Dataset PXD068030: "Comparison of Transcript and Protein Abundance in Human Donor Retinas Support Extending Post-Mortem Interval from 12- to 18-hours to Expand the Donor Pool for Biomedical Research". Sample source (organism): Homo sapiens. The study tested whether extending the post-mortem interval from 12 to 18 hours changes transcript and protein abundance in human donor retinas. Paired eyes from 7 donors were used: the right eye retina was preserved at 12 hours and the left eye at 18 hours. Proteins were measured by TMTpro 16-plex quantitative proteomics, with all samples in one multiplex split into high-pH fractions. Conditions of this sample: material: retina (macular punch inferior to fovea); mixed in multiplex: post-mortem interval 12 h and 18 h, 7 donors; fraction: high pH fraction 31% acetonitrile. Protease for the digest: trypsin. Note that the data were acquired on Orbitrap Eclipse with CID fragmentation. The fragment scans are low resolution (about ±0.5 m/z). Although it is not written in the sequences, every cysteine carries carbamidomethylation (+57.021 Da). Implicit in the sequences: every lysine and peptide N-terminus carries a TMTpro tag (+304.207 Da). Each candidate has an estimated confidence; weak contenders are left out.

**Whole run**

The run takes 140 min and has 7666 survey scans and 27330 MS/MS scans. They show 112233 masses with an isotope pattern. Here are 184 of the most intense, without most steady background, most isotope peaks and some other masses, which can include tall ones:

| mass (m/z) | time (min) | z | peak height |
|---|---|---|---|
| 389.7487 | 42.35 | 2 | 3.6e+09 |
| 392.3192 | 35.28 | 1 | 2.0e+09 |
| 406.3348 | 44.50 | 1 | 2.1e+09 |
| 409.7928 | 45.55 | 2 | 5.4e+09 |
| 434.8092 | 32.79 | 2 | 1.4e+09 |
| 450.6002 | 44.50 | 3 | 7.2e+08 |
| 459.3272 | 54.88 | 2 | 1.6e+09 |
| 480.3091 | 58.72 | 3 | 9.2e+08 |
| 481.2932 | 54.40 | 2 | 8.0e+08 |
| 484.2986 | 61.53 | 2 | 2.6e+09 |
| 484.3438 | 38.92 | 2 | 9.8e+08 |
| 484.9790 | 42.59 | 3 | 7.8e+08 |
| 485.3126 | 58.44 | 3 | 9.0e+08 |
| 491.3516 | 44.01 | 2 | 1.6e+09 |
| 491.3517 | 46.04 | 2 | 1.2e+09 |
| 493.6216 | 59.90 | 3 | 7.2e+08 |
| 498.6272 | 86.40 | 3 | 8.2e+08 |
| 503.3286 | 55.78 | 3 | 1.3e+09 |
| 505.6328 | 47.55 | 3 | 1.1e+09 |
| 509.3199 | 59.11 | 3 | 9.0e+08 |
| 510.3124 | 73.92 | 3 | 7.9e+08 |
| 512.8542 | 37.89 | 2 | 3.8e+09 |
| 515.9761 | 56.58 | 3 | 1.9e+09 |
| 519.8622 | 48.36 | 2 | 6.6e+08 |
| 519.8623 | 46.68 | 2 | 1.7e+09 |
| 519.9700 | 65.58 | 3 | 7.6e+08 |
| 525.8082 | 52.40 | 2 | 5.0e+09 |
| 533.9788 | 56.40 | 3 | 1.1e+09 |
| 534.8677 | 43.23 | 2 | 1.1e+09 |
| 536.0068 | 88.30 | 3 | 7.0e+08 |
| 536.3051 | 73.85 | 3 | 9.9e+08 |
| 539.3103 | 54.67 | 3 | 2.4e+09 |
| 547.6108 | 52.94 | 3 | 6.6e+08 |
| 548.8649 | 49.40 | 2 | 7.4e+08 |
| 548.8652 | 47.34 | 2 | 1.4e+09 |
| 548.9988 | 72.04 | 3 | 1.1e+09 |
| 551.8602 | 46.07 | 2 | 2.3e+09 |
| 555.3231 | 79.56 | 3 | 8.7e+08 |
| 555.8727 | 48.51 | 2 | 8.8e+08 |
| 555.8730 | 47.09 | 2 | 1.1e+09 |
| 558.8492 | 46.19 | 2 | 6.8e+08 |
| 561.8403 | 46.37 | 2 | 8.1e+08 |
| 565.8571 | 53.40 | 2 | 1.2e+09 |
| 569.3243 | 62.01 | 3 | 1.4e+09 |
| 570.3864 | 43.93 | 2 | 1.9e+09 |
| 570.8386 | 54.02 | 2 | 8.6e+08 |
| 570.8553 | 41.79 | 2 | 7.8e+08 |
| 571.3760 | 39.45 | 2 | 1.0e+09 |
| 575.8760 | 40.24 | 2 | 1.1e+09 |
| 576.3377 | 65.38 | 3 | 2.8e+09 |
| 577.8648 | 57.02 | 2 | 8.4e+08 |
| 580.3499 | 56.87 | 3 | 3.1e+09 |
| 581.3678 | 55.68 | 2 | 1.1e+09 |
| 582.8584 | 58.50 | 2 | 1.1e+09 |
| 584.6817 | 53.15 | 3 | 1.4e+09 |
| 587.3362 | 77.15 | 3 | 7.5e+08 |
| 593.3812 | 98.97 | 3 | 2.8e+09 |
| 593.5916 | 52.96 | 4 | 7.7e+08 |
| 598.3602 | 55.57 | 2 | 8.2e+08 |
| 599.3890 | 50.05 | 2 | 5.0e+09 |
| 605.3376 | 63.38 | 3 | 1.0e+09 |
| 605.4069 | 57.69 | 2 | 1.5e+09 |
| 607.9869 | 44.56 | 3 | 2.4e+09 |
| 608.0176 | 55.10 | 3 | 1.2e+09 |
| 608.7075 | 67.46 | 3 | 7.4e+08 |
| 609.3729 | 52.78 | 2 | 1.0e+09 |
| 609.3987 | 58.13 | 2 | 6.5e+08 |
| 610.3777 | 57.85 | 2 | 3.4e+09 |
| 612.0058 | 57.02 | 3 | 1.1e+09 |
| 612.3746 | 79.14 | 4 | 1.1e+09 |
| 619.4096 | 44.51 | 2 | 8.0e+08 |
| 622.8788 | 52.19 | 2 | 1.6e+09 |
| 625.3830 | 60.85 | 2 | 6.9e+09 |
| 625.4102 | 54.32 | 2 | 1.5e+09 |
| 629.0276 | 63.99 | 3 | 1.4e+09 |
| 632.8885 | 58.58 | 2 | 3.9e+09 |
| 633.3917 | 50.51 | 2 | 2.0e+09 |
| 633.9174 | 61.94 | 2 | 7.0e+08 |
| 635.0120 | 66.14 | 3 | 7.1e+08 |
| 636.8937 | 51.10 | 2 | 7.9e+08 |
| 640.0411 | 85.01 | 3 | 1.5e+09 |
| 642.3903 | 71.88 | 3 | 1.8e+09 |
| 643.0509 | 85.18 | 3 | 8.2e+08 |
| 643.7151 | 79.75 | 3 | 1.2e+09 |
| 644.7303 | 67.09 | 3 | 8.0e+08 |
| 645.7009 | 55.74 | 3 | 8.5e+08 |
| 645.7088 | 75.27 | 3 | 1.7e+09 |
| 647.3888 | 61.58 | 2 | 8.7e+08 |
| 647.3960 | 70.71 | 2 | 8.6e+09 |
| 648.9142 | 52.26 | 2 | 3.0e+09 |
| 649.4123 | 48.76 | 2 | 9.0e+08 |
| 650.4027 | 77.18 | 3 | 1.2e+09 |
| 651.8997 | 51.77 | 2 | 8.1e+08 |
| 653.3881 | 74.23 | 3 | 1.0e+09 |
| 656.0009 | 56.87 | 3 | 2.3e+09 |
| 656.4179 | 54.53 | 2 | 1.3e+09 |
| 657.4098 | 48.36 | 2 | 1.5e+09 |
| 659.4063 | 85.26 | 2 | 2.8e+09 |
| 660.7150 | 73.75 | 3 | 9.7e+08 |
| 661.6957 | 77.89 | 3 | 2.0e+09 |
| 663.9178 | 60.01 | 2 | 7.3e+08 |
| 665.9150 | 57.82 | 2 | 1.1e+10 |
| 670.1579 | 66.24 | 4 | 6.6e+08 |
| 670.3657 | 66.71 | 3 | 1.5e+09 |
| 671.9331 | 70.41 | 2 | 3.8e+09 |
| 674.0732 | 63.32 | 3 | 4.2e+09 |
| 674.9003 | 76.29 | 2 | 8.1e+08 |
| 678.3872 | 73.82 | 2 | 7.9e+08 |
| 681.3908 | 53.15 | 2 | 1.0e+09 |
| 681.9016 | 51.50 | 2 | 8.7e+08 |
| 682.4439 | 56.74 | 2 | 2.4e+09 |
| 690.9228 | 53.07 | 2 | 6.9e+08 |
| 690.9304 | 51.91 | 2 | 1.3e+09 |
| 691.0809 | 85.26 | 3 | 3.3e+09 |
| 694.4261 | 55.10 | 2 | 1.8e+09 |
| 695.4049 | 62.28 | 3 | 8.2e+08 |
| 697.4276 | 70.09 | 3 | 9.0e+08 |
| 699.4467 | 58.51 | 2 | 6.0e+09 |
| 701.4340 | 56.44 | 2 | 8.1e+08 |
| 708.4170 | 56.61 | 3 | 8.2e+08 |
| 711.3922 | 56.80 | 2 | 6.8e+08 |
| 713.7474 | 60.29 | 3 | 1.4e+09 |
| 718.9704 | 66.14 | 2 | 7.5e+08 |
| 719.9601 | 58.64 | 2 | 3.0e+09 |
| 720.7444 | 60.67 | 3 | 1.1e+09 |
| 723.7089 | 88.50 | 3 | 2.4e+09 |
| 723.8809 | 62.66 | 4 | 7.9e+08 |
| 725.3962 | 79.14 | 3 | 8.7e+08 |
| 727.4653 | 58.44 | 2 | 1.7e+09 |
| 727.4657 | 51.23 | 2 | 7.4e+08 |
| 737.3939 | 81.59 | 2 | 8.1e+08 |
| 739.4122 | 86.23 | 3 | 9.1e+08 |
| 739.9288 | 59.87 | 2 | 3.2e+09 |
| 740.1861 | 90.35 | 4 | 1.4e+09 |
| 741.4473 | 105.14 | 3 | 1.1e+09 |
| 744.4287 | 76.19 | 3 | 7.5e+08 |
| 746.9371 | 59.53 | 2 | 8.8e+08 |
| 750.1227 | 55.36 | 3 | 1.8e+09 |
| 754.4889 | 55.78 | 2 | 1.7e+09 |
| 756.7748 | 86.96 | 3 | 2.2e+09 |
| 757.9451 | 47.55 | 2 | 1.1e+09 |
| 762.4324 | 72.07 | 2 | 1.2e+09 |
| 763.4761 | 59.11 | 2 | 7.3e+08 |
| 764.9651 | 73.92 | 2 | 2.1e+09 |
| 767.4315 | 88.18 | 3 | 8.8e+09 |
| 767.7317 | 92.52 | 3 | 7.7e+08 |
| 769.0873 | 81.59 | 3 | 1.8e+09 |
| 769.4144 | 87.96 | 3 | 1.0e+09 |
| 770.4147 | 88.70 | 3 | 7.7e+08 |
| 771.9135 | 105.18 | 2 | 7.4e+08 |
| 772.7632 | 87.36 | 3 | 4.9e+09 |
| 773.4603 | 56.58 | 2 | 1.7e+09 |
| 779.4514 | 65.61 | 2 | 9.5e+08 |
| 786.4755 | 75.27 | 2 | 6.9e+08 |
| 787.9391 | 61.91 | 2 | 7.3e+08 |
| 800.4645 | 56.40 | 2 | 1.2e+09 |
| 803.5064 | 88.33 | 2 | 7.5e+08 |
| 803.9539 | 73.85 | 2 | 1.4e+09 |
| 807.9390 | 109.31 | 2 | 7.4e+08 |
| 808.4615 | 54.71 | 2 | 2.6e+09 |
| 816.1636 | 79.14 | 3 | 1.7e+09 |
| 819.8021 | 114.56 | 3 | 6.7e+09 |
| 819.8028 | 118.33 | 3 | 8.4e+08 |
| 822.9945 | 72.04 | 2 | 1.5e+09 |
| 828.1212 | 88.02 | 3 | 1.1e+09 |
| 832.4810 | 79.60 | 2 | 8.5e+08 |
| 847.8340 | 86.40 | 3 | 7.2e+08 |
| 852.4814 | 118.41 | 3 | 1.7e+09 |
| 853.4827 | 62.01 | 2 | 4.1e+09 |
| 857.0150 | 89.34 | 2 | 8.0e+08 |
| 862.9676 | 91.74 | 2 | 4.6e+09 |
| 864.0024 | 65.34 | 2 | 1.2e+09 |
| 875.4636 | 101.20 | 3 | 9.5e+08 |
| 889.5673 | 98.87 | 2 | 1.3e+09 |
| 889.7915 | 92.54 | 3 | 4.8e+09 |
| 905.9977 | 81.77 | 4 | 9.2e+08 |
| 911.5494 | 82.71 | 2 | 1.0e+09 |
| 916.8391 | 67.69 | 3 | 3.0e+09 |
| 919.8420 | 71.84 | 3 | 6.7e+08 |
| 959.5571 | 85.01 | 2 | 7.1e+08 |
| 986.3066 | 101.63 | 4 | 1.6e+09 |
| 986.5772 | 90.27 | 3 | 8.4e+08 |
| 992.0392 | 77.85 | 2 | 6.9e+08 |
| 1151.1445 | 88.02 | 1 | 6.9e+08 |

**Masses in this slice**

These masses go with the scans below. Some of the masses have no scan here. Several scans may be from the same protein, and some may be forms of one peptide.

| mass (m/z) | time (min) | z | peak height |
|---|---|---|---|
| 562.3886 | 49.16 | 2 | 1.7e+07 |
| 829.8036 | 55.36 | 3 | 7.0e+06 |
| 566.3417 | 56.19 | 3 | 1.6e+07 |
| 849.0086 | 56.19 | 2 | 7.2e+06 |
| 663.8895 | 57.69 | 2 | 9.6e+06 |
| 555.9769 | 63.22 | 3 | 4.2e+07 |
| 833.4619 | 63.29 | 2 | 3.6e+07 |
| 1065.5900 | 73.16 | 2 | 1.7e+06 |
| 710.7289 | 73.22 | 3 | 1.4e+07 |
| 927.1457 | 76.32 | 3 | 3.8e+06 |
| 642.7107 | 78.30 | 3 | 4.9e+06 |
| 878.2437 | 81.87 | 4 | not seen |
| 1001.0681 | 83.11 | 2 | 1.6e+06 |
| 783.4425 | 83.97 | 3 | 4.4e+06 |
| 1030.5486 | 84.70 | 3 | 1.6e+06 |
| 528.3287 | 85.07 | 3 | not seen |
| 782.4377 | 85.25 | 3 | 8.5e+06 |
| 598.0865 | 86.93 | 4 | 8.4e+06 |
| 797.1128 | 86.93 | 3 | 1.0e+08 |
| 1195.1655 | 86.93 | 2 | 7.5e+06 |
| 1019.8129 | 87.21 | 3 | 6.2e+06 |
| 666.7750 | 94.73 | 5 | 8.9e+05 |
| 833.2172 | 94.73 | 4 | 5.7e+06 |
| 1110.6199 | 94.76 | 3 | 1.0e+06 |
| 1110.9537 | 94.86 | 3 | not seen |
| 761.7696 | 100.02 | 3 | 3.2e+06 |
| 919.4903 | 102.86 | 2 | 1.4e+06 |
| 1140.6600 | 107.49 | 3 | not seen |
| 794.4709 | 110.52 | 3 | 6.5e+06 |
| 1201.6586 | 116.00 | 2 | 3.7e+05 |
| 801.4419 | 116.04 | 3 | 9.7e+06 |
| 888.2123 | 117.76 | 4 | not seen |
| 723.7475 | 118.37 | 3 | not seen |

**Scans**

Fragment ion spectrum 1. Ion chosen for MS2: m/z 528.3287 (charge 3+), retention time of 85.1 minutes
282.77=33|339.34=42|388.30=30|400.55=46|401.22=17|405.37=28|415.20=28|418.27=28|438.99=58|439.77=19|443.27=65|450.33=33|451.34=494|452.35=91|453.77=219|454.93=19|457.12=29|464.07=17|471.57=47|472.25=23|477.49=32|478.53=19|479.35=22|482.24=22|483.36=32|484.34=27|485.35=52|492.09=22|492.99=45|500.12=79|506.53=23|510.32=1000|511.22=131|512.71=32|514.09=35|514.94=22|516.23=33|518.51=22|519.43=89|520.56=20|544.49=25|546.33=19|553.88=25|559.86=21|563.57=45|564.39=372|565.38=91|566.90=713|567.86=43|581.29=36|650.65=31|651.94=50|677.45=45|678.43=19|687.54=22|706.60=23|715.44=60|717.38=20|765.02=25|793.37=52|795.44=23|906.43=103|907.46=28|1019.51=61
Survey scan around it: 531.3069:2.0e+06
Best match: EMLDILIK
How sure: near certain
Protein: Rho GTPase-activating protein 42 (ARHGAP42, A6NI28)
Assignments:
y1: 451.34
y2: 564.39
y3: 677.45
b4: 793.37
b5: 906.43
b6: 1019.51
b7++: 566.90
b5++ or y5++: 453.77
b6++ or y6++: 510.32
y1 13C: 452.35
y2 13C: 565.38
b5 13C: 907.46

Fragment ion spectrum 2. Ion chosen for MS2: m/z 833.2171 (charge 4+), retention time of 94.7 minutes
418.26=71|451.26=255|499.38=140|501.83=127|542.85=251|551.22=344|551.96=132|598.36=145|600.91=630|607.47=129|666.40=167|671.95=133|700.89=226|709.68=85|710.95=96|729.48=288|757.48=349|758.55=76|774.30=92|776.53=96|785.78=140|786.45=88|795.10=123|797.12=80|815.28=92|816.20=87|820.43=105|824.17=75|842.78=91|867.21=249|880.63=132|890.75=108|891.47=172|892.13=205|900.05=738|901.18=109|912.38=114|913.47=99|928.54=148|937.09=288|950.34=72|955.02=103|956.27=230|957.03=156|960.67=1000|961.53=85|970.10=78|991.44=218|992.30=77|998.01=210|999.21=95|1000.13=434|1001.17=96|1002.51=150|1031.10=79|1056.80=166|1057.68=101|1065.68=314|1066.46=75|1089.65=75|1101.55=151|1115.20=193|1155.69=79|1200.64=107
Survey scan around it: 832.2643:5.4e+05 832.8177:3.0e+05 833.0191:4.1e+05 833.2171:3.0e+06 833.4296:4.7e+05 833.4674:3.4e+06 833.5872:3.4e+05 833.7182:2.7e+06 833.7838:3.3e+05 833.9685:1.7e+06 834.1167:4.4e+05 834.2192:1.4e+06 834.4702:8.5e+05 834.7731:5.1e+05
Best match: ILGADLDVVMSLNNLDEESNKK
How sure: near certain
Protein: NADPH--cytochrome P450 reductase (POR, P16435)
Assignments:
y1: 451.26
y3++: 499.38
y5++: 607.47
y6++: 671.95
y7++: 729.48
y10++: 900.05
y12++: 1000.13
y13++: 1065.68
y13+++: 710.95
y14++: 1115.20
b1: 418.26
b5: 774.30
b7: 1002.51
b8: 1101.55
b9: 1200.64
b9++: 600.91
b14++: 880.63
b15++: 937.09
y15-H2O++: 1155.69
b12-H2O++: 757.48

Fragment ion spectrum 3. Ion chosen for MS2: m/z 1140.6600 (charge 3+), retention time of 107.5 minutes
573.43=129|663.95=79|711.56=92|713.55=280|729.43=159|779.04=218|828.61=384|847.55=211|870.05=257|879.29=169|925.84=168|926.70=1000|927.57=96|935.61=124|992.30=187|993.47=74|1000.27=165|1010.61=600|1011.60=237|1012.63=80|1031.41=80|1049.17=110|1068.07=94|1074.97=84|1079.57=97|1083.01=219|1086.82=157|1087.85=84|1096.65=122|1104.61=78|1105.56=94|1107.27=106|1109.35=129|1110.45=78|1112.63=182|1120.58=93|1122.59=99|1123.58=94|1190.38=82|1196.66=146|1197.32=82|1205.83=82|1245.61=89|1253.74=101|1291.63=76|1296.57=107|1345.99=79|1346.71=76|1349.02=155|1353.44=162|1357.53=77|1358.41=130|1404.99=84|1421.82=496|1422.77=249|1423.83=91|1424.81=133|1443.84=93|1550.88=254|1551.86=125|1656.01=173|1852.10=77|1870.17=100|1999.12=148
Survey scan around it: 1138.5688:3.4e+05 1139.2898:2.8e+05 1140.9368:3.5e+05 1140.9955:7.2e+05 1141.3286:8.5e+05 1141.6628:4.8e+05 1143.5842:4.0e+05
Best match: VLGSSVPLEASVLVTIEPAGSVPALGVTPTVR
How sure: very likely
Protein: Basement membrane-specific heparan sulfate proteoglycan core protein (HSPG2, P98160)
Assignments:
y5: 573.43
y7: 729.43
y10: 1010.61
y12: 1196.66
y13: 1253.74
y15: 1421.82
y16: 1550.88
b6: 847.55
b12: 1443.84
b13++: 779.04
b14: 1656.01
b14++: 828.61
b16: 1870.17
b16++: 935.61
b17: 1999.12
b17++: 1000.27
b20++: 1112.63
b22++: 1205.83
b25++: 1346.71
b27++: 1424.81
b16-H2O: 1852.10
b16-H2O++: 926.70
y10 13C: 1011.60
y15 13C: 1422.77
y16 13C: 1551.86

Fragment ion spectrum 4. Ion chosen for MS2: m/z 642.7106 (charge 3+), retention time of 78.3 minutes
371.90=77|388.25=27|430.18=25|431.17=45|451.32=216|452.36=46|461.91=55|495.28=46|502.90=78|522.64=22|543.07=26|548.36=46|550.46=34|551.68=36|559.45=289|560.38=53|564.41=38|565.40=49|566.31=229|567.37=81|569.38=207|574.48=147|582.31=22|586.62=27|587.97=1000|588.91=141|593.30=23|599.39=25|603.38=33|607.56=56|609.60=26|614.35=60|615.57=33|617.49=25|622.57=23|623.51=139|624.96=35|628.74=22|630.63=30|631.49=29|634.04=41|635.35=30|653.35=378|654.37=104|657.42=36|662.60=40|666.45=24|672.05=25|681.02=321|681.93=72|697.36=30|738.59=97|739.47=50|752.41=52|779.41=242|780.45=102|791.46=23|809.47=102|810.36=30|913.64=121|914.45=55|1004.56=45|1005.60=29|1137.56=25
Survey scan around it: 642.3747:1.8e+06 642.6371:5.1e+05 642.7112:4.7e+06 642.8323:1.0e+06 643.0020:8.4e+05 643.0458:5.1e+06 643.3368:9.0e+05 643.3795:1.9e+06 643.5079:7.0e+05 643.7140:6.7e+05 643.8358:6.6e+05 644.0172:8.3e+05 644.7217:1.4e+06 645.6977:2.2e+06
Best match: FVDIPQLGVSDK
How sure: near certain
Protein: Cordon-bleu protein-like 1 (COBLL1, Q53SF7)
Assignments:
y1: 451.32
y2: 566.31
y3: 653.35
y4: 752.41
y5: 809.47
y6++: 461.91
y8++: 574.48
b3: 666.45
b4: 779.41
b6: 1004.56
b7++: 559.45
b8++: 587.97
b10++: 681.02
b11++: 738.59
y2-H2O: 548.36
y3-H2O: 635.35
y5-H2O: 791.46
y2 13C: 567.37
y3 13C: 654.37
b4 13C: 780.45
y5 13C: 810.36
b6 13C: 1005.60

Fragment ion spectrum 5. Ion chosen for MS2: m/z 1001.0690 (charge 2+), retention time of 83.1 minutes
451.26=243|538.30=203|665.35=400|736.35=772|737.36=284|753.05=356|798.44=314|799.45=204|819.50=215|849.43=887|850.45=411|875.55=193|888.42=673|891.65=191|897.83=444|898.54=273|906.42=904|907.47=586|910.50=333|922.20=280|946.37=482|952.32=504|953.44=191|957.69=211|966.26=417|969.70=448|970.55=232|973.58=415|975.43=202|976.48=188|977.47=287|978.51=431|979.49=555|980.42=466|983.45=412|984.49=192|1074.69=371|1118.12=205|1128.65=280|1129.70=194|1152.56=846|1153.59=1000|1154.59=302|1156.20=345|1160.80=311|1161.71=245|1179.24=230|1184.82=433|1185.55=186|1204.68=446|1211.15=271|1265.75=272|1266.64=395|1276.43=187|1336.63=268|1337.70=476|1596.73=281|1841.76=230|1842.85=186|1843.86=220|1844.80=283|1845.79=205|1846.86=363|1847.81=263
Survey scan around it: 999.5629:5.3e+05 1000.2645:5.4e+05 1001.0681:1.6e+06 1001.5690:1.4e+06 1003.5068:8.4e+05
Best match: TCVAIGVPTPIINWR
How sure: toss-up
Protein: Basement membrane-specific heparan sulfate proteoglycan core protein (HSPG2, P98160), if the peptide is right
Assignments:
y6: 798.44
y10: 1152.56
y11: 1265.75
y12: 1336.63
b3: 665.35
b4: 736.35
b5: 849.43
b6: 906.42
b6-H2O: 888.42
b9-H2O: 1185.55
a2: 538.30
b4 13C: 737.36
y6 13C: 799.45
b5 13C: 850.45
b6 13C: 907.47

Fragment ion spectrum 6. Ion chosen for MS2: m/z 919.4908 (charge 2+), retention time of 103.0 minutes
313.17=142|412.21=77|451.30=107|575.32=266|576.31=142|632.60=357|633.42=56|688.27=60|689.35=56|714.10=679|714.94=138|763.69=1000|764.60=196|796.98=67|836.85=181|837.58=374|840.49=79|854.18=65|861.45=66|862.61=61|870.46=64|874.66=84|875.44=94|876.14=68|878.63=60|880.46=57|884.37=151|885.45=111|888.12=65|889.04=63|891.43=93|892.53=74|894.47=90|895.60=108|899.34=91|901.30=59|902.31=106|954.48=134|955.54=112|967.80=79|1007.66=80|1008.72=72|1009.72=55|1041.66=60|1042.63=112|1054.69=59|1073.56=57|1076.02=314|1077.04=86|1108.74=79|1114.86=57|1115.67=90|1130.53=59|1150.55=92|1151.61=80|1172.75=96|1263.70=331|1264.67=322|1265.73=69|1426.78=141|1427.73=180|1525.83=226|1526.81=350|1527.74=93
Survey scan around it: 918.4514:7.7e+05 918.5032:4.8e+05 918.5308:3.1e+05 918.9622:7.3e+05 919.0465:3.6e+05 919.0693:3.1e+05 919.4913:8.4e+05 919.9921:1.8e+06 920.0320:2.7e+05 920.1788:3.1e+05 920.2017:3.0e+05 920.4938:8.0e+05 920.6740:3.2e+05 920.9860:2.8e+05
Best match: SATIYNPVIYVFM[+15.9949]
How sure: very likely
Protein: Medium-wave-sensitive opsin 2 (OPN1MW2, P0DN77) (or a close relative)
Assignments:
y2: 313.17
y3: 412.21
y4: 575.32
y5: 688.27
y7: 884.37
b5: 840.49
b6: 954.48
b8: 1150.55
b9: 1263.70
b10: 1426.78
b11: 1525.83
b8 13C: 1151.61
b9 13C: 1264.67

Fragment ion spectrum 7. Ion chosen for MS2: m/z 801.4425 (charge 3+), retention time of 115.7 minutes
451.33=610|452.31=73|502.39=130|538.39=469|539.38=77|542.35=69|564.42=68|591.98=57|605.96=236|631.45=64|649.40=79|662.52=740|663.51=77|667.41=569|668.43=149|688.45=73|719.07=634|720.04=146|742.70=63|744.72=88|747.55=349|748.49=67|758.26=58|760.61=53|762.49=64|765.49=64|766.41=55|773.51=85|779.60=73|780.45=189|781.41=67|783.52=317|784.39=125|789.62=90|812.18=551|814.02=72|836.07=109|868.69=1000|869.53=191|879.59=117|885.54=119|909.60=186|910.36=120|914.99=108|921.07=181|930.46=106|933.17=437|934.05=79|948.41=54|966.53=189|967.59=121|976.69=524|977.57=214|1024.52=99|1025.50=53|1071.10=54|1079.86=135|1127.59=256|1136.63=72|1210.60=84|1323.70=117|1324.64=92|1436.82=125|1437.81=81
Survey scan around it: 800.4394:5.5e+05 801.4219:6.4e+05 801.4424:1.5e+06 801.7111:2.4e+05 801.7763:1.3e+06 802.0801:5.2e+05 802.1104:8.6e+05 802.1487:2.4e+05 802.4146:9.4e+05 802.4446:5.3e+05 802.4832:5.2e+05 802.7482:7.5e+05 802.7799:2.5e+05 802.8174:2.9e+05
Best match: LSGEAFDWLLGEIESK
How sure: near certain
Protein: DNA-directed RNA polymerase II subunit RPB1 (POLR2A, P24928)
Assignments:
y1: 451.33
y2: 538.39
y3: 667.41
y4: 780.45
y5: 909.60
y6: 966.53
y13++: 921.07
b7: 1024.52
b8: 1210.60
b8++: 605.96
b9: 1323.70
b9++: 662.52
b10: 1436.82
b10++: 719.07
b12++: 812.18
b13++: 868.69
b14++: 933.17
b15++: 976.69
y3-H2O: 649.40
y10++ or b11++: 747.55
y1 13C: 452.31
y2 13C: 539.38
y3 13C: 668.43
y4 13C: 781.41
y6 13C: 967.59
b7 13C: 1025.50
b9 13C: 1324.64
b10 13C: 1437.81

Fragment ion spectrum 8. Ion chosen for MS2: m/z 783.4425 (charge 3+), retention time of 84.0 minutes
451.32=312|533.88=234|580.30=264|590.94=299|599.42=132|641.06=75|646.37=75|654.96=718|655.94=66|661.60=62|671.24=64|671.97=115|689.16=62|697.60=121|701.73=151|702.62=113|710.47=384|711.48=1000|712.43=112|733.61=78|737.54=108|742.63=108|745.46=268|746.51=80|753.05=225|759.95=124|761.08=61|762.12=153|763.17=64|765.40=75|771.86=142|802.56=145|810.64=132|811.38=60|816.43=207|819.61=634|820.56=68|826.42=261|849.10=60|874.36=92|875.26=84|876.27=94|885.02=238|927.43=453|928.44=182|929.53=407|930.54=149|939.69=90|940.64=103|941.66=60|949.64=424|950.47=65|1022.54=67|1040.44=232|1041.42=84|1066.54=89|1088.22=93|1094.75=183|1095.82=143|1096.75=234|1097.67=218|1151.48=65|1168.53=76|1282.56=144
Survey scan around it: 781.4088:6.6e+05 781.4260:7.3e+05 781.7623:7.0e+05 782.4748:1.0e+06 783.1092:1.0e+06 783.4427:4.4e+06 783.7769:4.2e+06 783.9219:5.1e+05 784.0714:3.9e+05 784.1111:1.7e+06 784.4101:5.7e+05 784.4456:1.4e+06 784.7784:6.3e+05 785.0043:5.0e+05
Best match: LLVDAIHNQLTDMEK
How sure: near certain
Protein: Ufm1-specific protease 2 (UFSP2, Q9NUQ7)
Assignments:
y1: 451.32
y2: 580.30
y4: 826.42
y5: 927.43
y6: 1040.44
y7: 1168.53
y8: 1282.56
y9++: 710.47
y11++: 802.56
b4: 745.46
b5: 816.43
b6: 929.53
b7: 1066.54
b7++: 533.88
b8++: 590.94
b9++: 654.96
b11++: 762.12
b12++: 819.61
b13++: 885.02
b14++: 949.64
y6-H2O: 1022.54
y7-NH3: 1151.48
b11-H2O++: 753.05
b12-H2O++: 810.64
b14-H2O++: 940.64
b10++ or y3: 711.48
b4 13C: 746.51
y5 13C: 928.44
b6 13C: 930.54
y6 13C: 1041.42

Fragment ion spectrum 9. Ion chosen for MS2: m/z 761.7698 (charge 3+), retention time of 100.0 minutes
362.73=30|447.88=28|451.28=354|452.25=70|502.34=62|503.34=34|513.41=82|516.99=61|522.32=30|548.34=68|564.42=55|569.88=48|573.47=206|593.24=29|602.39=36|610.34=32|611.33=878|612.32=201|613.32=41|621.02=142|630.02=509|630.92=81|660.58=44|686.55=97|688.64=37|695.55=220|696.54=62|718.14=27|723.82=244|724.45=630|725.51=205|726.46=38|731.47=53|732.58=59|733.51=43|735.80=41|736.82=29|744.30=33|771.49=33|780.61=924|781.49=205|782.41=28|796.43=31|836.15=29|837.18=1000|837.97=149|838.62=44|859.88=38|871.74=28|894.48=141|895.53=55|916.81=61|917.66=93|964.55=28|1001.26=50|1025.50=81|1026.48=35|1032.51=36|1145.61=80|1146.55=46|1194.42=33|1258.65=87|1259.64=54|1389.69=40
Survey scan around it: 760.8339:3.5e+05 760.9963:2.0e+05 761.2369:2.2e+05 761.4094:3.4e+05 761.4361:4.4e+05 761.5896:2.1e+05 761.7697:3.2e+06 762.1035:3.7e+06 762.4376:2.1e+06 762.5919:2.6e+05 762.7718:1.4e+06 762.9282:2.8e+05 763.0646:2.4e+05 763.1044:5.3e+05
Best match: VVVEN[+0.9840]GELIMGILCK
How sure: very likely
Protein: DNA-directed RNA polymerase II subunit RPB1 (POLR2A, P24928)
Assignments:
y1: 451.28
y2: 611.33
y3: 724.45
y3++: 362.73
y5: 894.48
y5++: 447.88
y6: 1025.50
y6++: 513.41
y7++: 569.88
b3: 602.39
b4: 731.47
b7: 1032.51
b8: 1145.61
b8++: 573.47
b9: 1258.65
b9++: 630.02
b10: 1389.69
b10++: 695.55
b11++: 723.82
b12++: 780.61
b13++: 837.18
b8-H2O++: 564.42
b9-H2O++: 621.02
b10-H2O++: 686.55
b12-H2O++: 771.49
y1 13C: 452.25
y2 13C: 612.32
y3 13C: 725.51
y5 13C: 895.53
y6 13C: 1026.48
b8 13C: 1146.55
b9 13C: 1259.64

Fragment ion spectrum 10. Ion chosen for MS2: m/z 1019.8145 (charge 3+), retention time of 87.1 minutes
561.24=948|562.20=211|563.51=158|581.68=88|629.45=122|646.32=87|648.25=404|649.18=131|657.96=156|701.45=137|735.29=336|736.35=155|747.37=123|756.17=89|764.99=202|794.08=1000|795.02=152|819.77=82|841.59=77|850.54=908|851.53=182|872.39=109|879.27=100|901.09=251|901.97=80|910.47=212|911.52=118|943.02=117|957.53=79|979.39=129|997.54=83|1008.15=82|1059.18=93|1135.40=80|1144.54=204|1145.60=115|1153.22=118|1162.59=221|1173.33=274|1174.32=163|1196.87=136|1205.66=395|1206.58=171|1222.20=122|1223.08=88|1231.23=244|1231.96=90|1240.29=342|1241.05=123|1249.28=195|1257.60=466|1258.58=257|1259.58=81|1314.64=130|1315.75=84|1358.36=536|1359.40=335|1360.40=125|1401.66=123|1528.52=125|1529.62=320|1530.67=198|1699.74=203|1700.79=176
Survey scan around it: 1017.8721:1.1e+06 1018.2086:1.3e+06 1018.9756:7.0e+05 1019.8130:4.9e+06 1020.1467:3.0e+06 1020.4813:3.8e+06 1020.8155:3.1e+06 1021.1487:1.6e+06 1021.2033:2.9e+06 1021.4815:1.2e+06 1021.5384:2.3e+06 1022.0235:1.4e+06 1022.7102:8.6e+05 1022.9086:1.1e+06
Best match: LDLTYSFLGSQGIGQCYDSSPCER
How sure: near certain
Protein: Basement membrane-specific heparan sulfate proteoglycan core protein (HSPG2, P98160)
Assignments:
y4: 561.24
y5: 648.25
y6: 735.29
y9: 1173.33
y11: 1358.36
y13: 1528.52
y13++: 764.99
y15++: 872.39
y16++: 901.09
y17++: 957.53
b3: 646.32
b4: 747.37
b5: 910.47
b6: 997.54
b7: 1144.54
b8: 1257.60
b9: 1314.64
b10: 1401.66
b11: 1529.62
b12++: 794.08
b13: 1699.74
b13++: 850.54
b14++: 879.27
b15++: 943.02
b19++: 1205.66
b20++: 1249.28
b6-H2O: 979.39
b13-H2O++: 841.59
b18-H2O++: 1153.22
b20-H2O++: 1240.29
y4 13C: 562.20
y5 13C: 649.18
b5 13C: 911.52
b7 13C: 1145.60
y9 13C: 1174.32
b8 13C: 1258.58
b9 13C: 1315.75
y11 13C: 1359.40
b11 13C: 1530.67
b13 13C: 1700.79

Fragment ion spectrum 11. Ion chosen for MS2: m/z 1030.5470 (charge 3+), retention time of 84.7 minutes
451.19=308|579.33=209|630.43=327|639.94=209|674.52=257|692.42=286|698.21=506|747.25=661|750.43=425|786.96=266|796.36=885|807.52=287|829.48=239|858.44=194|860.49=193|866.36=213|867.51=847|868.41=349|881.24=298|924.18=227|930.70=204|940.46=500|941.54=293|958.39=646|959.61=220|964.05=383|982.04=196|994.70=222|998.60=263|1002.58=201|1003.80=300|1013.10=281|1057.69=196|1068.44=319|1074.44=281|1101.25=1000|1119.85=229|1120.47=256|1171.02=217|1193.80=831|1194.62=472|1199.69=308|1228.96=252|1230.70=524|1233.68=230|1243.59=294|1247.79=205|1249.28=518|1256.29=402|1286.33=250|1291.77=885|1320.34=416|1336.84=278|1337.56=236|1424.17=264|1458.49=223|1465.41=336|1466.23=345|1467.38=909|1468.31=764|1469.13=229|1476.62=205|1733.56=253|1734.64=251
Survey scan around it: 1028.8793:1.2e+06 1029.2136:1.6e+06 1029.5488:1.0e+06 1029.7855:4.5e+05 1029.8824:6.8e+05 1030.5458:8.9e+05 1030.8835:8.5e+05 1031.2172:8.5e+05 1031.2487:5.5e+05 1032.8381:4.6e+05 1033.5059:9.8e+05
Best match: ILVSCNNQQDLQEWVEHLQK
How sure: near certain
Protein: Isoform 1 of Rho guanine nucleotide exchange factor 7 (ARHGEF7, Q14155-1) (or a close relative)
Assignments:
y1: 451.19
y2: 579.33
y3: 692.42
y4: 829.48
y5: 958.39
y7: 1243.59
y10++: 807.52
y17++: 1230.70
y19++: 1336.84
b3: 630.43
b8: 1233.68
b10: 1476.62
b13++: 924.18
b17++: 1199.69
b18++: 1256.29
b19++: 1320.34
y6 or b15-H2O++: 1057.69

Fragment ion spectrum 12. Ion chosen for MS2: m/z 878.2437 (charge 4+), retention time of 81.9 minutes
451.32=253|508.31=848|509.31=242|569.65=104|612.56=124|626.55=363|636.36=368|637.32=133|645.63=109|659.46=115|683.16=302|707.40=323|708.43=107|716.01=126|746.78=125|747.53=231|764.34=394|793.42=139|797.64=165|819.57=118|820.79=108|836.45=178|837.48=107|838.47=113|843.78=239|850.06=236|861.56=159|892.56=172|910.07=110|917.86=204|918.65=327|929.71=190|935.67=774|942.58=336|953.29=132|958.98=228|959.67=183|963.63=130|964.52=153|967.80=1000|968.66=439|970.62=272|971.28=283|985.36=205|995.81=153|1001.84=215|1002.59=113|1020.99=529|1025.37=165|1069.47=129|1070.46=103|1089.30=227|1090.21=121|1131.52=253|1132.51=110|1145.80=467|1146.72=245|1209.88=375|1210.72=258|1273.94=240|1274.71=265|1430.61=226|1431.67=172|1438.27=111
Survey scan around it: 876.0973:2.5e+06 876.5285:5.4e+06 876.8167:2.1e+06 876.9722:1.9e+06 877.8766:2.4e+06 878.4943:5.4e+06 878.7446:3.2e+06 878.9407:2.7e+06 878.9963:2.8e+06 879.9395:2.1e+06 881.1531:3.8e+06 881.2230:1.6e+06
Best match: EVLHNQLLLQTQLVDQLQQQEAQGK
How sure: near certain
Protein: Golgin subfamily A member 2 (GOLGA2, Q08379)
Assignments:
y1: 451.32
y2: 508.31
y3: 636.36
y4: 707.40
y5: 836.45
y6: 964.52
y12++: 838.47
b8++: 626.55
b9++: 683.16
b11++: 797.64
b12++: 861.56
b14++: 967.80
b16++: 1089.30
b17++: 1145.80
b18++: 1209.88
b19++: 1273.94
b22++: 1438.27
b15++ or b6: 1025.37
y2 13C: 509.31
y3 13C: 637.32
y4 13C: 708.43
y5 13C: 837.48

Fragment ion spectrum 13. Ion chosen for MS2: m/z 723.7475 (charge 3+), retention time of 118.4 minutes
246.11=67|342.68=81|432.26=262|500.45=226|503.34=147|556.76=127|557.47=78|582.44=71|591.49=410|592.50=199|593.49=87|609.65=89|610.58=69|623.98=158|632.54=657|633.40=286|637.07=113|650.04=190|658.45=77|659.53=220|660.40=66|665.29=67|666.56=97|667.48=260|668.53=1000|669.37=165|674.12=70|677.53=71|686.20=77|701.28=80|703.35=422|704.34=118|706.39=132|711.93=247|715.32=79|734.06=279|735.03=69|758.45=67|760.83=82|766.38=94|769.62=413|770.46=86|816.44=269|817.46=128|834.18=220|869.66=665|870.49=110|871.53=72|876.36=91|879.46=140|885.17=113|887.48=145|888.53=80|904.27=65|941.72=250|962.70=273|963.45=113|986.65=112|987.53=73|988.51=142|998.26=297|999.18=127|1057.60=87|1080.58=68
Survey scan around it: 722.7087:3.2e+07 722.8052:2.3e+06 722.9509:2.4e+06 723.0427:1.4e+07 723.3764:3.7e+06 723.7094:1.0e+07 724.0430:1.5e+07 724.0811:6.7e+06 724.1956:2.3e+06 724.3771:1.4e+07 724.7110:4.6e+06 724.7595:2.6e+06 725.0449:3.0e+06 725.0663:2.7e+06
Best match: EHLLMALADLDELLIR
How sure: near certain
Protein: Basement membrane-specific heparan sulfate proteoglycan core protein (HSPG2, P98160)
Assignments:
y6: 758.45
y8: 986.65
y9: 1057.60
b3++: 342.68
b6++: 500.45
b7++: 556.76
b9++: 650.04
b10++: 706.39
b13++: 885.17
b14++: 941.72
b15++: 998.26
y8 13C: 987.53

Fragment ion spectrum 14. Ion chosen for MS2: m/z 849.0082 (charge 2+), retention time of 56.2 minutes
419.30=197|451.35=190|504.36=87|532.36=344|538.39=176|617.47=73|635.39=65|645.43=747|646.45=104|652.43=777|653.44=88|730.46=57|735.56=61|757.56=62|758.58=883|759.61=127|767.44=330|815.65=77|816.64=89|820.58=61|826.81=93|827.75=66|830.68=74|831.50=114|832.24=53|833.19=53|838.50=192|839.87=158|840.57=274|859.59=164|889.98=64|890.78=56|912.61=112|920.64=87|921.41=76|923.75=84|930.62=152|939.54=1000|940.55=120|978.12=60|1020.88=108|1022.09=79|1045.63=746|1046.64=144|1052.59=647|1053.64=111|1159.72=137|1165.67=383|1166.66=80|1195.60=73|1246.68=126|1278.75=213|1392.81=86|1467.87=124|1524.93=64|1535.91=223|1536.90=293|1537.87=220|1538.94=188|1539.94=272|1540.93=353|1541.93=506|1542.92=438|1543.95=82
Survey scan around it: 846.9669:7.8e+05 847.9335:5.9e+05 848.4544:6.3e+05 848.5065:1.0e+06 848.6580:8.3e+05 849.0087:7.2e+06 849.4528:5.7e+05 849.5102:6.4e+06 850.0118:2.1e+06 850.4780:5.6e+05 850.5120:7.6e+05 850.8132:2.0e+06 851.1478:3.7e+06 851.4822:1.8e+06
Best match: NLLITADNSK
How sure: near certain
Protein: Sodium-driven chloride bicarbonate exchanger (SLC4A10, Q6U841)
Assignments:
y1: 451.35
y2: 538.39
y3: 652.43
y4: 767.44
y5: 838.50
y6: 939.54
y7: 1052.59
y8: 1165.67
y9: 1278.75
b1: 419.30
b2: 532.36
b3: 645.43
b4: 758.58
b5: 859.59
b6: 930.62
b7: 1045.63
b8: 1159.72
b9: 1246.68
y3-NH3: 635.39
y5-H2O: 820.58
b6-H2O: 912.61
a2: 504.36
a3: 617.47
a4: 730.46
precursor-H2O++: 839.87
b3 13C: 646.45
y3 13C: 653.44
b4 13C: 759.61
y6 13C: 940.55
b7 13C: 1046.64
y7 13C: 1053.64
y8 13C: 1166.66

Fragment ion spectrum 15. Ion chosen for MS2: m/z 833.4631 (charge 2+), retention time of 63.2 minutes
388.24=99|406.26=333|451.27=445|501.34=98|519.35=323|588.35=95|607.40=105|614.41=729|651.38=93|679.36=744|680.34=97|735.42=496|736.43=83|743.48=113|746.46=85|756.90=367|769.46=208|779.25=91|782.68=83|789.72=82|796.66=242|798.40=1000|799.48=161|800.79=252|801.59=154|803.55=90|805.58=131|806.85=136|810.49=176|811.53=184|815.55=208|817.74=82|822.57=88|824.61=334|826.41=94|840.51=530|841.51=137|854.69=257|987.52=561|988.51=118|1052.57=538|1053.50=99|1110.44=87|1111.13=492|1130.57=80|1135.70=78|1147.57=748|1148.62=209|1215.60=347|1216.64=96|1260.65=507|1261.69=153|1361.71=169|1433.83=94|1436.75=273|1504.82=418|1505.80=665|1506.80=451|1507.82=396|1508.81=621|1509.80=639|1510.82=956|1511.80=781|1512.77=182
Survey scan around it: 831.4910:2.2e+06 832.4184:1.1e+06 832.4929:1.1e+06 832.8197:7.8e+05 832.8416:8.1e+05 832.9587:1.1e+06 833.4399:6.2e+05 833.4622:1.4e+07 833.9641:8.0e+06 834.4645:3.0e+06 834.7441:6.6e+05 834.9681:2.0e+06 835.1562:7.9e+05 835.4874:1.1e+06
Best match: TICFPEYK
How sure: near certain
Protein: Guanine nucleotide-binding protein G(z) subunit alpha (GNAZ, P19086)
Assignments:
y1: 451.27
y2: 614.41
y3: 743.48
y4: 840.51
y5: 987.52
y6: 1147.57
y7: 1260.65
b1: 406.26
b2: 519.35
b3: 679.36
b4: 826.41
b6: 1052.57
b7: 1215.60
y6-NH3: 1130.57
b2-H2O: 501.34
a3: 651.38
precursor-H2O++: 824.61
b3 13C: 680.34
y4 13C: 841.51
y5 13C: 988.51
b6 13C: 1053.50
y6 13C: 1148.62
b7 13C: 1216.64
y7 13C: 1261.69

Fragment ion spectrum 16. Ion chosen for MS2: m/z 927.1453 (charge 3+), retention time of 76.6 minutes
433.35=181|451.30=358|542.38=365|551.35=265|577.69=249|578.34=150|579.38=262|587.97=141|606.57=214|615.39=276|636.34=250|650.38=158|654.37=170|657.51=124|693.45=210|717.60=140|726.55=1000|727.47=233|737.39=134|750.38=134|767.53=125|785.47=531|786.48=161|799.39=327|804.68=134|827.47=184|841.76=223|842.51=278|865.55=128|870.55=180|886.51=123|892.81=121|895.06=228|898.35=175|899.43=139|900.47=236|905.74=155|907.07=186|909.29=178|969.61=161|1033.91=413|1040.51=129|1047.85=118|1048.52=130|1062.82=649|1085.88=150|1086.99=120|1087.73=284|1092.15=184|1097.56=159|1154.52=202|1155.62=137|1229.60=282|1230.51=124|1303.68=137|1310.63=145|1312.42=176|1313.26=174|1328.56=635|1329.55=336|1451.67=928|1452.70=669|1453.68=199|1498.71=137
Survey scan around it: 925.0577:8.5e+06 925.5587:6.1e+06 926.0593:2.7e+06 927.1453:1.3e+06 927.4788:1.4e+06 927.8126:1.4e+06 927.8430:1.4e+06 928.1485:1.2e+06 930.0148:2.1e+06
Best match: MAEYTNSAGVPSLNAALMHTLQR
How sure: near certain
Protein: Golgi SNAP receptor complex member 1 (GOSR1, O95249)
Assignments:
y5: 654.37
y6: 785.47
y7: 898.35
y8: 969.61
y9: 1040.51
y13: 1451.67
y13++: 726.55
b3: 636.34
b4: 799.39
b5: 900.47
b9: 1229.60
b10: 1328.56
b14++: 870.55
b10-H2O: 1310.63
y15++ or b13-H2O++: 804.68
y10 or b8-H2O: 1154.52
y6 13C: 786.48
b9 13C: 1230.51
b10 13C: 1329.55
y13 13C: 1452.70

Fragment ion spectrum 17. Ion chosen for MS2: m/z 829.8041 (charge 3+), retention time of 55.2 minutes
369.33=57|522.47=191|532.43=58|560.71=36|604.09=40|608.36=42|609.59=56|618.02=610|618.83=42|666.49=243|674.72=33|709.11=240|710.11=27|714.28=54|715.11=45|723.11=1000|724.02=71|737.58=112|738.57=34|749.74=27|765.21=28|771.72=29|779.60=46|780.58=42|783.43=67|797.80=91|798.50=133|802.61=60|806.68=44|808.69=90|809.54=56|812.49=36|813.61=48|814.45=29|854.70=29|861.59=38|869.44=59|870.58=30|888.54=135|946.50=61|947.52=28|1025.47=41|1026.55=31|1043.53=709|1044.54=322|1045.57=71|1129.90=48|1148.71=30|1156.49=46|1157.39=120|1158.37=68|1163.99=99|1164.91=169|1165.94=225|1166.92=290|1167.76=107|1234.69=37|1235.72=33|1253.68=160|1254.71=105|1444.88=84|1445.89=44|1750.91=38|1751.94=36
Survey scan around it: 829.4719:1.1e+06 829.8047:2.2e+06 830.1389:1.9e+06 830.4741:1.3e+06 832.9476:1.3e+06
Best match: KPTQGNPLPPQIFNGDR
How sure: near certain
Protein: SH3 domain-binding glutamic acid-rich-like protein 2 (SH3BGRL2, Q9UJC5)
Assignments:
y5: 608.36
y8: 946.50
y9: 1043.53
y9++: 522.47
y10: 1156.49
y11: 1253.68
y16: 1750.91
b1: 737.58
b1++: 369.33
b4++: 532.43
b6: 1234.69
b6++: 618.02
b7++: 666.49
b8: 1444.88
b8++: 723.11
b9++: 771.72
b16++: 1157.39
a2: 806.68
b1 13C: 738.57
y8 13C: 947.52
y9 13C: 1044.54
b6 13C: 1235.72
y11 13C: 1254.71
b8 13C: 1445.89
y16 13C: 1751.94

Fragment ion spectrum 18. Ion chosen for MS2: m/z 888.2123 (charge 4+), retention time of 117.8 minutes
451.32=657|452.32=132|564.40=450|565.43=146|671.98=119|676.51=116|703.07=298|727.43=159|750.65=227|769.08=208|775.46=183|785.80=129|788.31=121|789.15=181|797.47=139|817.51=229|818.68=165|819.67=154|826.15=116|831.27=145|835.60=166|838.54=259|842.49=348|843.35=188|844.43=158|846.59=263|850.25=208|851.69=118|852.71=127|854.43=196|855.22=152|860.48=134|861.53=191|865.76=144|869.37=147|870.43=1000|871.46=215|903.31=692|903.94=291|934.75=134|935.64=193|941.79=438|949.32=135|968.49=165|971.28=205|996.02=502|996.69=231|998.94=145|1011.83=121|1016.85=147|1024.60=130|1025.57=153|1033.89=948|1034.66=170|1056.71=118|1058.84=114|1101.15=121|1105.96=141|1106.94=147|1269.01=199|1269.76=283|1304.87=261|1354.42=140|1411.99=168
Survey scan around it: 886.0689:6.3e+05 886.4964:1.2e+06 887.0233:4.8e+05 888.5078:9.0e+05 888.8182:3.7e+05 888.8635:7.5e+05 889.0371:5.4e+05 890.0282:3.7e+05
Best match: DVQNTFYDIVAELGAMEHAQAVDYIK as its M+1 isotope
How sure: very likely
Protein: NADPH--cytochrome P450 reductase (POR, P16435)
Assignments:
y1: 451.32
y2: 564.40
y3: 727.43
y4: 842.49
y5: 941.79
y13++: 869.37
y16++: 1025.57
b14++: 935.64
b15++: 971.28
b17++: 1101.15
b20++: 1269.01
b21++: 1304.87
b22++: 1354.42
b23++: 1411.99
y1 13C: 452.32
y2 13C: 565.43
y4 13C: 843.35

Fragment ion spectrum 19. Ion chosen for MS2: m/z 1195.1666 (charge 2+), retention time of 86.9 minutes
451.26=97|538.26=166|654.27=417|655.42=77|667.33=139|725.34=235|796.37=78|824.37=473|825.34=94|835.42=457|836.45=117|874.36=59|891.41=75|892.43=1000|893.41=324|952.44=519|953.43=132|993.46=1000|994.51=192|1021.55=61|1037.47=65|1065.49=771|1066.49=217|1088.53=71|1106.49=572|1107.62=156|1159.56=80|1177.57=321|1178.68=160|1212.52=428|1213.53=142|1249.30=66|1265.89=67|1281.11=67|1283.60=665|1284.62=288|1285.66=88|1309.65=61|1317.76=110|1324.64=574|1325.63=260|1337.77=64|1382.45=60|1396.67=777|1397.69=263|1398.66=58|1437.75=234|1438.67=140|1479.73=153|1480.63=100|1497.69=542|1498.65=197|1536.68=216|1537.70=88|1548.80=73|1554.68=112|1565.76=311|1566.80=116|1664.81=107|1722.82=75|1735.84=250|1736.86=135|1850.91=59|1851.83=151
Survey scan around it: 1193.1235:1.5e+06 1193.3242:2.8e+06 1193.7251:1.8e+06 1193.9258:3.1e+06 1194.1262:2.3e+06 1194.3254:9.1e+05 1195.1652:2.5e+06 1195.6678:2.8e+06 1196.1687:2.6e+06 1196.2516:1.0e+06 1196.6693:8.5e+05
Best match: AYDAVQLFALTGPAESK
How sure: near certain
Protein: Guanine nucleotide-binding protein G(z) subunit alpha (GNAZ, P19086)
Assignments:
y1: 451.26
y2: 538.26
y3: 667.33
y5: 835.42
y6: 892.43
y7: 993.46
y8: 1106.49
y9: 1177.57
y10: 1324.64
y11: 1437.75
y12: 1565.76
y13: 1664.81
y14: 1735.84
y15: 1850.91
b3: 654.27
b4: 725.34
b5: 824.37
b6: 952.44
b7: 1065.49
b8: 1212.52
b9: 1283.60
b10: 1396.67
b11: 1497.69
b12: 1554.68
b14: 1722.82
b15: 1851.83
y6-H2O: 874.36
y8-H2O: 1088.53
y9-H2O: 1159.56
y12-NH3: 1548.80
b11-H2O: 1479.73
b12-H2O: 1536.68
a5: 796.37
a7: 1037.47
b3 13C: 655.42
b5 13C: 825.34
y5 13C: 836.45
y6 13C: 893.41
b6 13C: 953.43
y7 13C: 994.51
b7 13C: 1066.49
y8 13C: 1107.62
y9 13C: 1178.68
b8 13C: 1213.53
b9 13C: 1284.62
y10 13C: 1325.63
b10 13C: 1397.69
y11 13C: 1438.67
b11-H2O 13C: 1480.63
b11 13C: 1498.65
y12 13C: 1566.80
y14 13C: 1736.86

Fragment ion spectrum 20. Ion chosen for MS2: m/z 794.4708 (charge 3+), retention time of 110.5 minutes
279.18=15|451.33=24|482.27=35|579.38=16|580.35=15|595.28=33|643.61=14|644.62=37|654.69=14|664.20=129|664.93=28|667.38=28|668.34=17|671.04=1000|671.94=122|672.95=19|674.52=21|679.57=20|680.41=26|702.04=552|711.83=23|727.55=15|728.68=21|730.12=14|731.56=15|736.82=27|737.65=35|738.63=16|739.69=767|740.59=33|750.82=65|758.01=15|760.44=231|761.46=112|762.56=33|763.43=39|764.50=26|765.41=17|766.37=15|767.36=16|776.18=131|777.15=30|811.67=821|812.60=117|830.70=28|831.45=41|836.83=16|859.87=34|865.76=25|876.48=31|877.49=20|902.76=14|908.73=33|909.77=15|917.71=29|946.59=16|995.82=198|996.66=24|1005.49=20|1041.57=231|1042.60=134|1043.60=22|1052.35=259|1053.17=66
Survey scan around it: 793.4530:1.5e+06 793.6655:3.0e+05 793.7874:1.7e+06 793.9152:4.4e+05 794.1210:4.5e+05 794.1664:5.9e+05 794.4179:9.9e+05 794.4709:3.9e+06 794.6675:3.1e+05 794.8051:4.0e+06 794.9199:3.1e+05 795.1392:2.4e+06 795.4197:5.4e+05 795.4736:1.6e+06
Best match: LDVEFKPLAPDGVLLF
How sure: near certain
Protein: Basement membrane-specific heparan sulfate proteoglycan core protein (HSPG2, P98160)
Assignments:
y7: 760.44
y8: 831.45
y10: 1041.57
y11++: 737.65
b6++: 671.04
b8++: 776.18
b9++: 811.67
b11++: 917.71
b13++: 995.82
b14++: 1052.35
y10 13C: 1042.60

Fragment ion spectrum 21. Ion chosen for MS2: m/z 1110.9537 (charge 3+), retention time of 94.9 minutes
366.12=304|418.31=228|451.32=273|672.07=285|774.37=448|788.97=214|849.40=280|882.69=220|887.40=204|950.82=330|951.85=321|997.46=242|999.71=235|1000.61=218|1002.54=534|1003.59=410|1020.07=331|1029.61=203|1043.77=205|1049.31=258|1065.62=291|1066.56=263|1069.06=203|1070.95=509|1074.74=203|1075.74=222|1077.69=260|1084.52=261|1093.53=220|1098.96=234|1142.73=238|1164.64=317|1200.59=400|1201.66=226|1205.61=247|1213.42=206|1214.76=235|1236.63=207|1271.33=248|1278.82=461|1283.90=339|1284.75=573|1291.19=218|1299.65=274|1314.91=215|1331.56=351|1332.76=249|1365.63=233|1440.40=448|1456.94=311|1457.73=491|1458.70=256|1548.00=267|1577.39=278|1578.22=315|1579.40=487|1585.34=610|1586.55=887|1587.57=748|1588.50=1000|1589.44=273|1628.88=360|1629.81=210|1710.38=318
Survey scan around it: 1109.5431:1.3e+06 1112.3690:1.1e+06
Best match: ILGADLDVVMSLNNLDEESNKK as its M+1 isotope
How sure: near certain
Protein: NADPH--cytochrome P450 reductase (POR, P16435)
Assignments:
y1: 451.32
y3: 997.46
y4: 1084.52
y6++: 672.07
y7: 1457.73
y13++: 1065.62
y15++: 1164.64
y17++: 1278.82
y21++: 1456.94
b1: 418.31
b5: 774.37
b6: 887.40
b7: 1002.54
b9: 1200.59
b10: 1331.56
b21++: 1440.40
b7 13C: 1003.59
b9 13C: 1201.66
b10 13C: 1332.76
y7 13C: 1458.70

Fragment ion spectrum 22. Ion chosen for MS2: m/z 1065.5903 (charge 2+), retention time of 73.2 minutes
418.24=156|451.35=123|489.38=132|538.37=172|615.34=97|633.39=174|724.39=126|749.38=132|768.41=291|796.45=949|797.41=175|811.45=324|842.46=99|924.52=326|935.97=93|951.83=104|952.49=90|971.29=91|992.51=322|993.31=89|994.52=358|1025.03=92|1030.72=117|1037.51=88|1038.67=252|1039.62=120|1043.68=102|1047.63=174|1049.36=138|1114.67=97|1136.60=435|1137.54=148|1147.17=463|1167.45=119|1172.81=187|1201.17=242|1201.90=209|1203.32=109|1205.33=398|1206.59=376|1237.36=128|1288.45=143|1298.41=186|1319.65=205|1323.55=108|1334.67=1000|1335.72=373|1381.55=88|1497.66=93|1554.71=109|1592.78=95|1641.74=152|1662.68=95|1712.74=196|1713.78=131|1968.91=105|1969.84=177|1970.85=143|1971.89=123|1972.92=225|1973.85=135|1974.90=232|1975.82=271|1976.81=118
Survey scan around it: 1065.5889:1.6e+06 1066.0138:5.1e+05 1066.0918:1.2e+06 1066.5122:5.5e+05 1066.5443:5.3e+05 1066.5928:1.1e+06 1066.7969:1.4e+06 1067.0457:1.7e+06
Best match: IASGYPTPDISWSK
How sure: near certain
Protein: Basement membrane-specific heparan sulfate proteoglycan core protein (HSPG2, P98160)
Assignments:
y1: 451.35
y2: 538.37
y3: 724.39
y4: 811.45
y5: 924.52
y7: 1136.60
y9: 1334.67
y10: 1497.66
y10++: 749.38
y11: 1554.71
y12: 1641.74
y13: 1712.74
b1: 418.24
b2: 489.38
b4: 633.39
b5: 796.45
b7: 994.52
b9: 1206.59
b10: 1319.65
b12: 1592.78
b4-H2O: 615.34
a5: 768.41
b5 13C: 797.41
y7 13C: 1137.54
y9 13C: 1335.72
y13 13C: 1713.78

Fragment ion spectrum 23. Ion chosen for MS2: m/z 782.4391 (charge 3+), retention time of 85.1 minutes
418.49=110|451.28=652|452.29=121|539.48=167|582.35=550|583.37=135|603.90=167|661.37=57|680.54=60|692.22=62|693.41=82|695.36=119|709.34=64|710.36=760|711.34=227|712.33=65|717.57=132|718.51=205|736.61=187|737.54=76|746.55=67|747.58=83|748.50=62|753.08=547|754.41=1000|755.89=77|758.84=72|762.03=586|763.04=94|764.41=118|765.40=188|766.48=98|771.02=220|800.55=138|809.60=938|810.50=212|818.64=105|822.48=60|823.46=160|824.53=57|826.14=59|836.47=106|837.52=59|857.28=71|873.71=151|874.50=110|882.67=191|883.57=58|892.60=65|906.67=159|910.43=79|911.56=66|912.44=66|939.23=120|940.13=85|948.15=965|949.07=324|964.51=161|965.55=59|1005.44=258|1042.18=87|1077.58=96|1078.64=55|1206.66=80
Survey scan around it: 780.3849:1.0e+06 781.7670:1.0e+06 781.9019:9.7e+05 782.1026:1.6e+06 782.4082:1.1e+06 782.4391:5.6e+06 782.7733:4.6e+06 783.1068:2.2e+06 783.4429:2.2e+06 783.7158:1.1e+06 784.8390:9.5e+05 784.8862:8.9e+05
Best match: IFTVAQLEDNSIQMK
How sure: near certain
Protein: Solute carrier family 12 member 6 (SLC12A6, Q9UHW9)
Assignments:
y1: 451.28
y2: 582.35
y3: 710.36
y4: 823.46
y5: 910.43
y10++: 755.89
b4: 765.40
b5: 836.47
b7: 1077.58
b7++: 539.48
b8: 1206.66
b8++: 603.90
b9++: 661.37
b10++: 718.51
b11++: 762.03
b12++: 818.64
b13++: 882.67
b14++: 948.15
y10-H2O++: 746.55
b10-H2O++: 709.34
b11-H2O++: 753.08
b12-H2O++: 809.60
b6 or y14++: 964.51
y1 13C: 452.29
y2 13C: 583.37
y3 13C: 711.34
b4 13C: 766.48
y4 13C: 824.53
b5 13C: 837.52
b7 13C: 1078.64

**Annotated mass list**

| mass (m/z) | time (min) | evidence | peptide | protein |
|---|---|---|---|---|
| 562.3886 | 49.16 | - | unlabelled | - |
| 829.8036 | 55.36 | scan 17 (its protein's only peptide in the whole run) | KPTQGNPLPPQIFNGDR | SH3BGRL2 (rests on one peptide) |
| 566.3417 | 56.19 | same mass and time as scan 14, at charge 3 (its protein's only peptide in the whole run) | NLLITADNSK | SLC4A10 (rests on one peptide) |
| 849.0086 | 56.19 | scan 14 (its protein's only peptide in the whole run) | NLLITADNSK | SLC4A10 (rests on one peptide) |
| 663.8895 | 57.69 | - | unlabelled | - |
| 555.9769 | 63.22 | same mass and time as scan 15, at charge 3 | TICFPEYK | GNAZ |
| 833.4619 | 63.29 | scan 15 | TICFPEYK | GNAZ |
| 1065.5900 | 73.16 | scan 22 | IASGYPTPDISWSK | HSPG2 |
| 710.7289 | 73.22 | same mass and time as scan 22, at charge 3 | IASGYPTPDISWSK | HSPG2 |
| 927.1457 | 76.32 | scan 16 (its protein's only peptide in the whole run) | MAEYTNSAGVPSLNAALMHTLQR | GOSR1 (rests on one peptide) |
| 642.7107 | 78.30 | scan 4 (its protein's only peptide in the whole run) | FVDIPQLGVSDK | COBLL1 (rests on one peptide) |
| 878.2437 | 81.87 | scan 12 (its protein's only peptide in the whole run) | EVLHNQLLLQTQLVDQLQQQEAQGK | GOLGA2 (rests on one peptide) |
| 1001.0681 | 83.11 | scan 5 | TCVAIGVPTPIINWR (uncertain) | HSPG2, if the peptide is right |
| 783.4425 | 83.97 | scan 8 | LLVDAIHNQLTDMEK | UFSP2 |
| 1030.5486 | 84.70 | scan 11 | ILVSCNNQQDLQEWVEHLQK | ARHGEF7 (or a close relative) |
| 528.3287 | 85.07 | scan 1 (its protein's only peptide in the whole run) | EMLDILIK | ARHGAP42 (rests on one peptide) |
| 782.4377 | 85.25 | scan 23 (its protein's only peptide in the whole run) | IFTVAQLEDNSIQMK | SLC12A6 (rests on one peptide) |
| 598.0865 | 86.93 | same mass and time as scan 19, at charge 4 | AYDAVQLFALTGPAESK | GNAZ |
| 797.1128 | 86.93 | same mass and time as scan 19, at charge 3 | AYDAVQLFALTGPAESK | GNAZ |
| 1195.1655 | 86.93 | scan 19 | AYDAVQLFALTGPAESK | GNAZ |
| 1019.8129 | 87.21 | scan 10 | LDLTYSFLGSQGIGQCYDSSPCER | HSPG2 |
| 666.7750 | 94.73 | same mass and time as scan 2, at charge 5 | ILGADLDVVMSLNNLDEESNKK | POR |
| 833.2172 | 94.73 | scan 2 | ILGADLDVVMSLNNLDEESNKK | POR |
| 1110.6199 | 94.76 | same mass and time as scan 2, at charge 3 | ILGADLDVVMSLNNLDEESNKK | POR |
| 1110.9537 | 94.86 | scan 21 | ILGADLDVVMSLNNLDEESNKK as its M+1 isotope | POR |
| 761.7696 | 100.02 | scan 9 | VVVEN[+0.9840]GELIMGILCK | POLR2A |
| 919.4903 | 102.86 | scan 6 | SATIYNPVIYVFM[+15.9949] | OPN1MW2 (or a close relative) |
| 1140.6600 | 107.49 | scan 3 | VLGSSVPLEASVLVTIEPAGSVPALGVTPTVR | HSPG2 |
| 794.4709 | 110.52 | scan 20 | LDVEFKPLAPDGVLLF | HSPG2 |
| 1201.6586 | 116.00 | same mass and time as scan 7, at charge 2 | LSGEAFDWLLGEIESK | POLR2A |
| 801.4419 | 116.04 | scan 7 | LSGEAFDWLLGEIESK | POLR2A |
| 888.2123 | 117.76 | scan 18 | DVQNTFYDIVAELGAMEHAQAVDYIK as its M+1 isotope | POR |
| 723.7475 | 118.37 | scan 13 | EHLLMALADLDELLIR | HSPG2 |

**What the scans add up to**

- Scans 2, 18 and 21: 2 peptides of NADPH--cytochrome P450 reductase (POR, P16435). These scans cover residues 337-358 and 638-663 of its 677 residues.
- Scans 3, 10, 13, 20 and 22: 5 peptides of Basement membrane-specific heparan sulfate proteoglycan core protein (HSPG2, P98160). These scans cover residues 1479-1494, 2409-2440, 3597-3610, 3953-3968 and 4087-4110 of its 4391 residues. Scan 5 may belong here too.
- Scans 7 and 9: 2 peptides of DNA-directed RNA polymerase II subunit RPB1 (POLR2A, P24928). These scans cover residues 628-642 and 1060-1075 of its 1970 residues.
- Scans 15 and 19: 2 peptides of Guanine nucleotide-binding protein G(z) subunit alpha (GNAZ, P19086). These scans cover residues 101-117 and 285-292 of its 355 residues.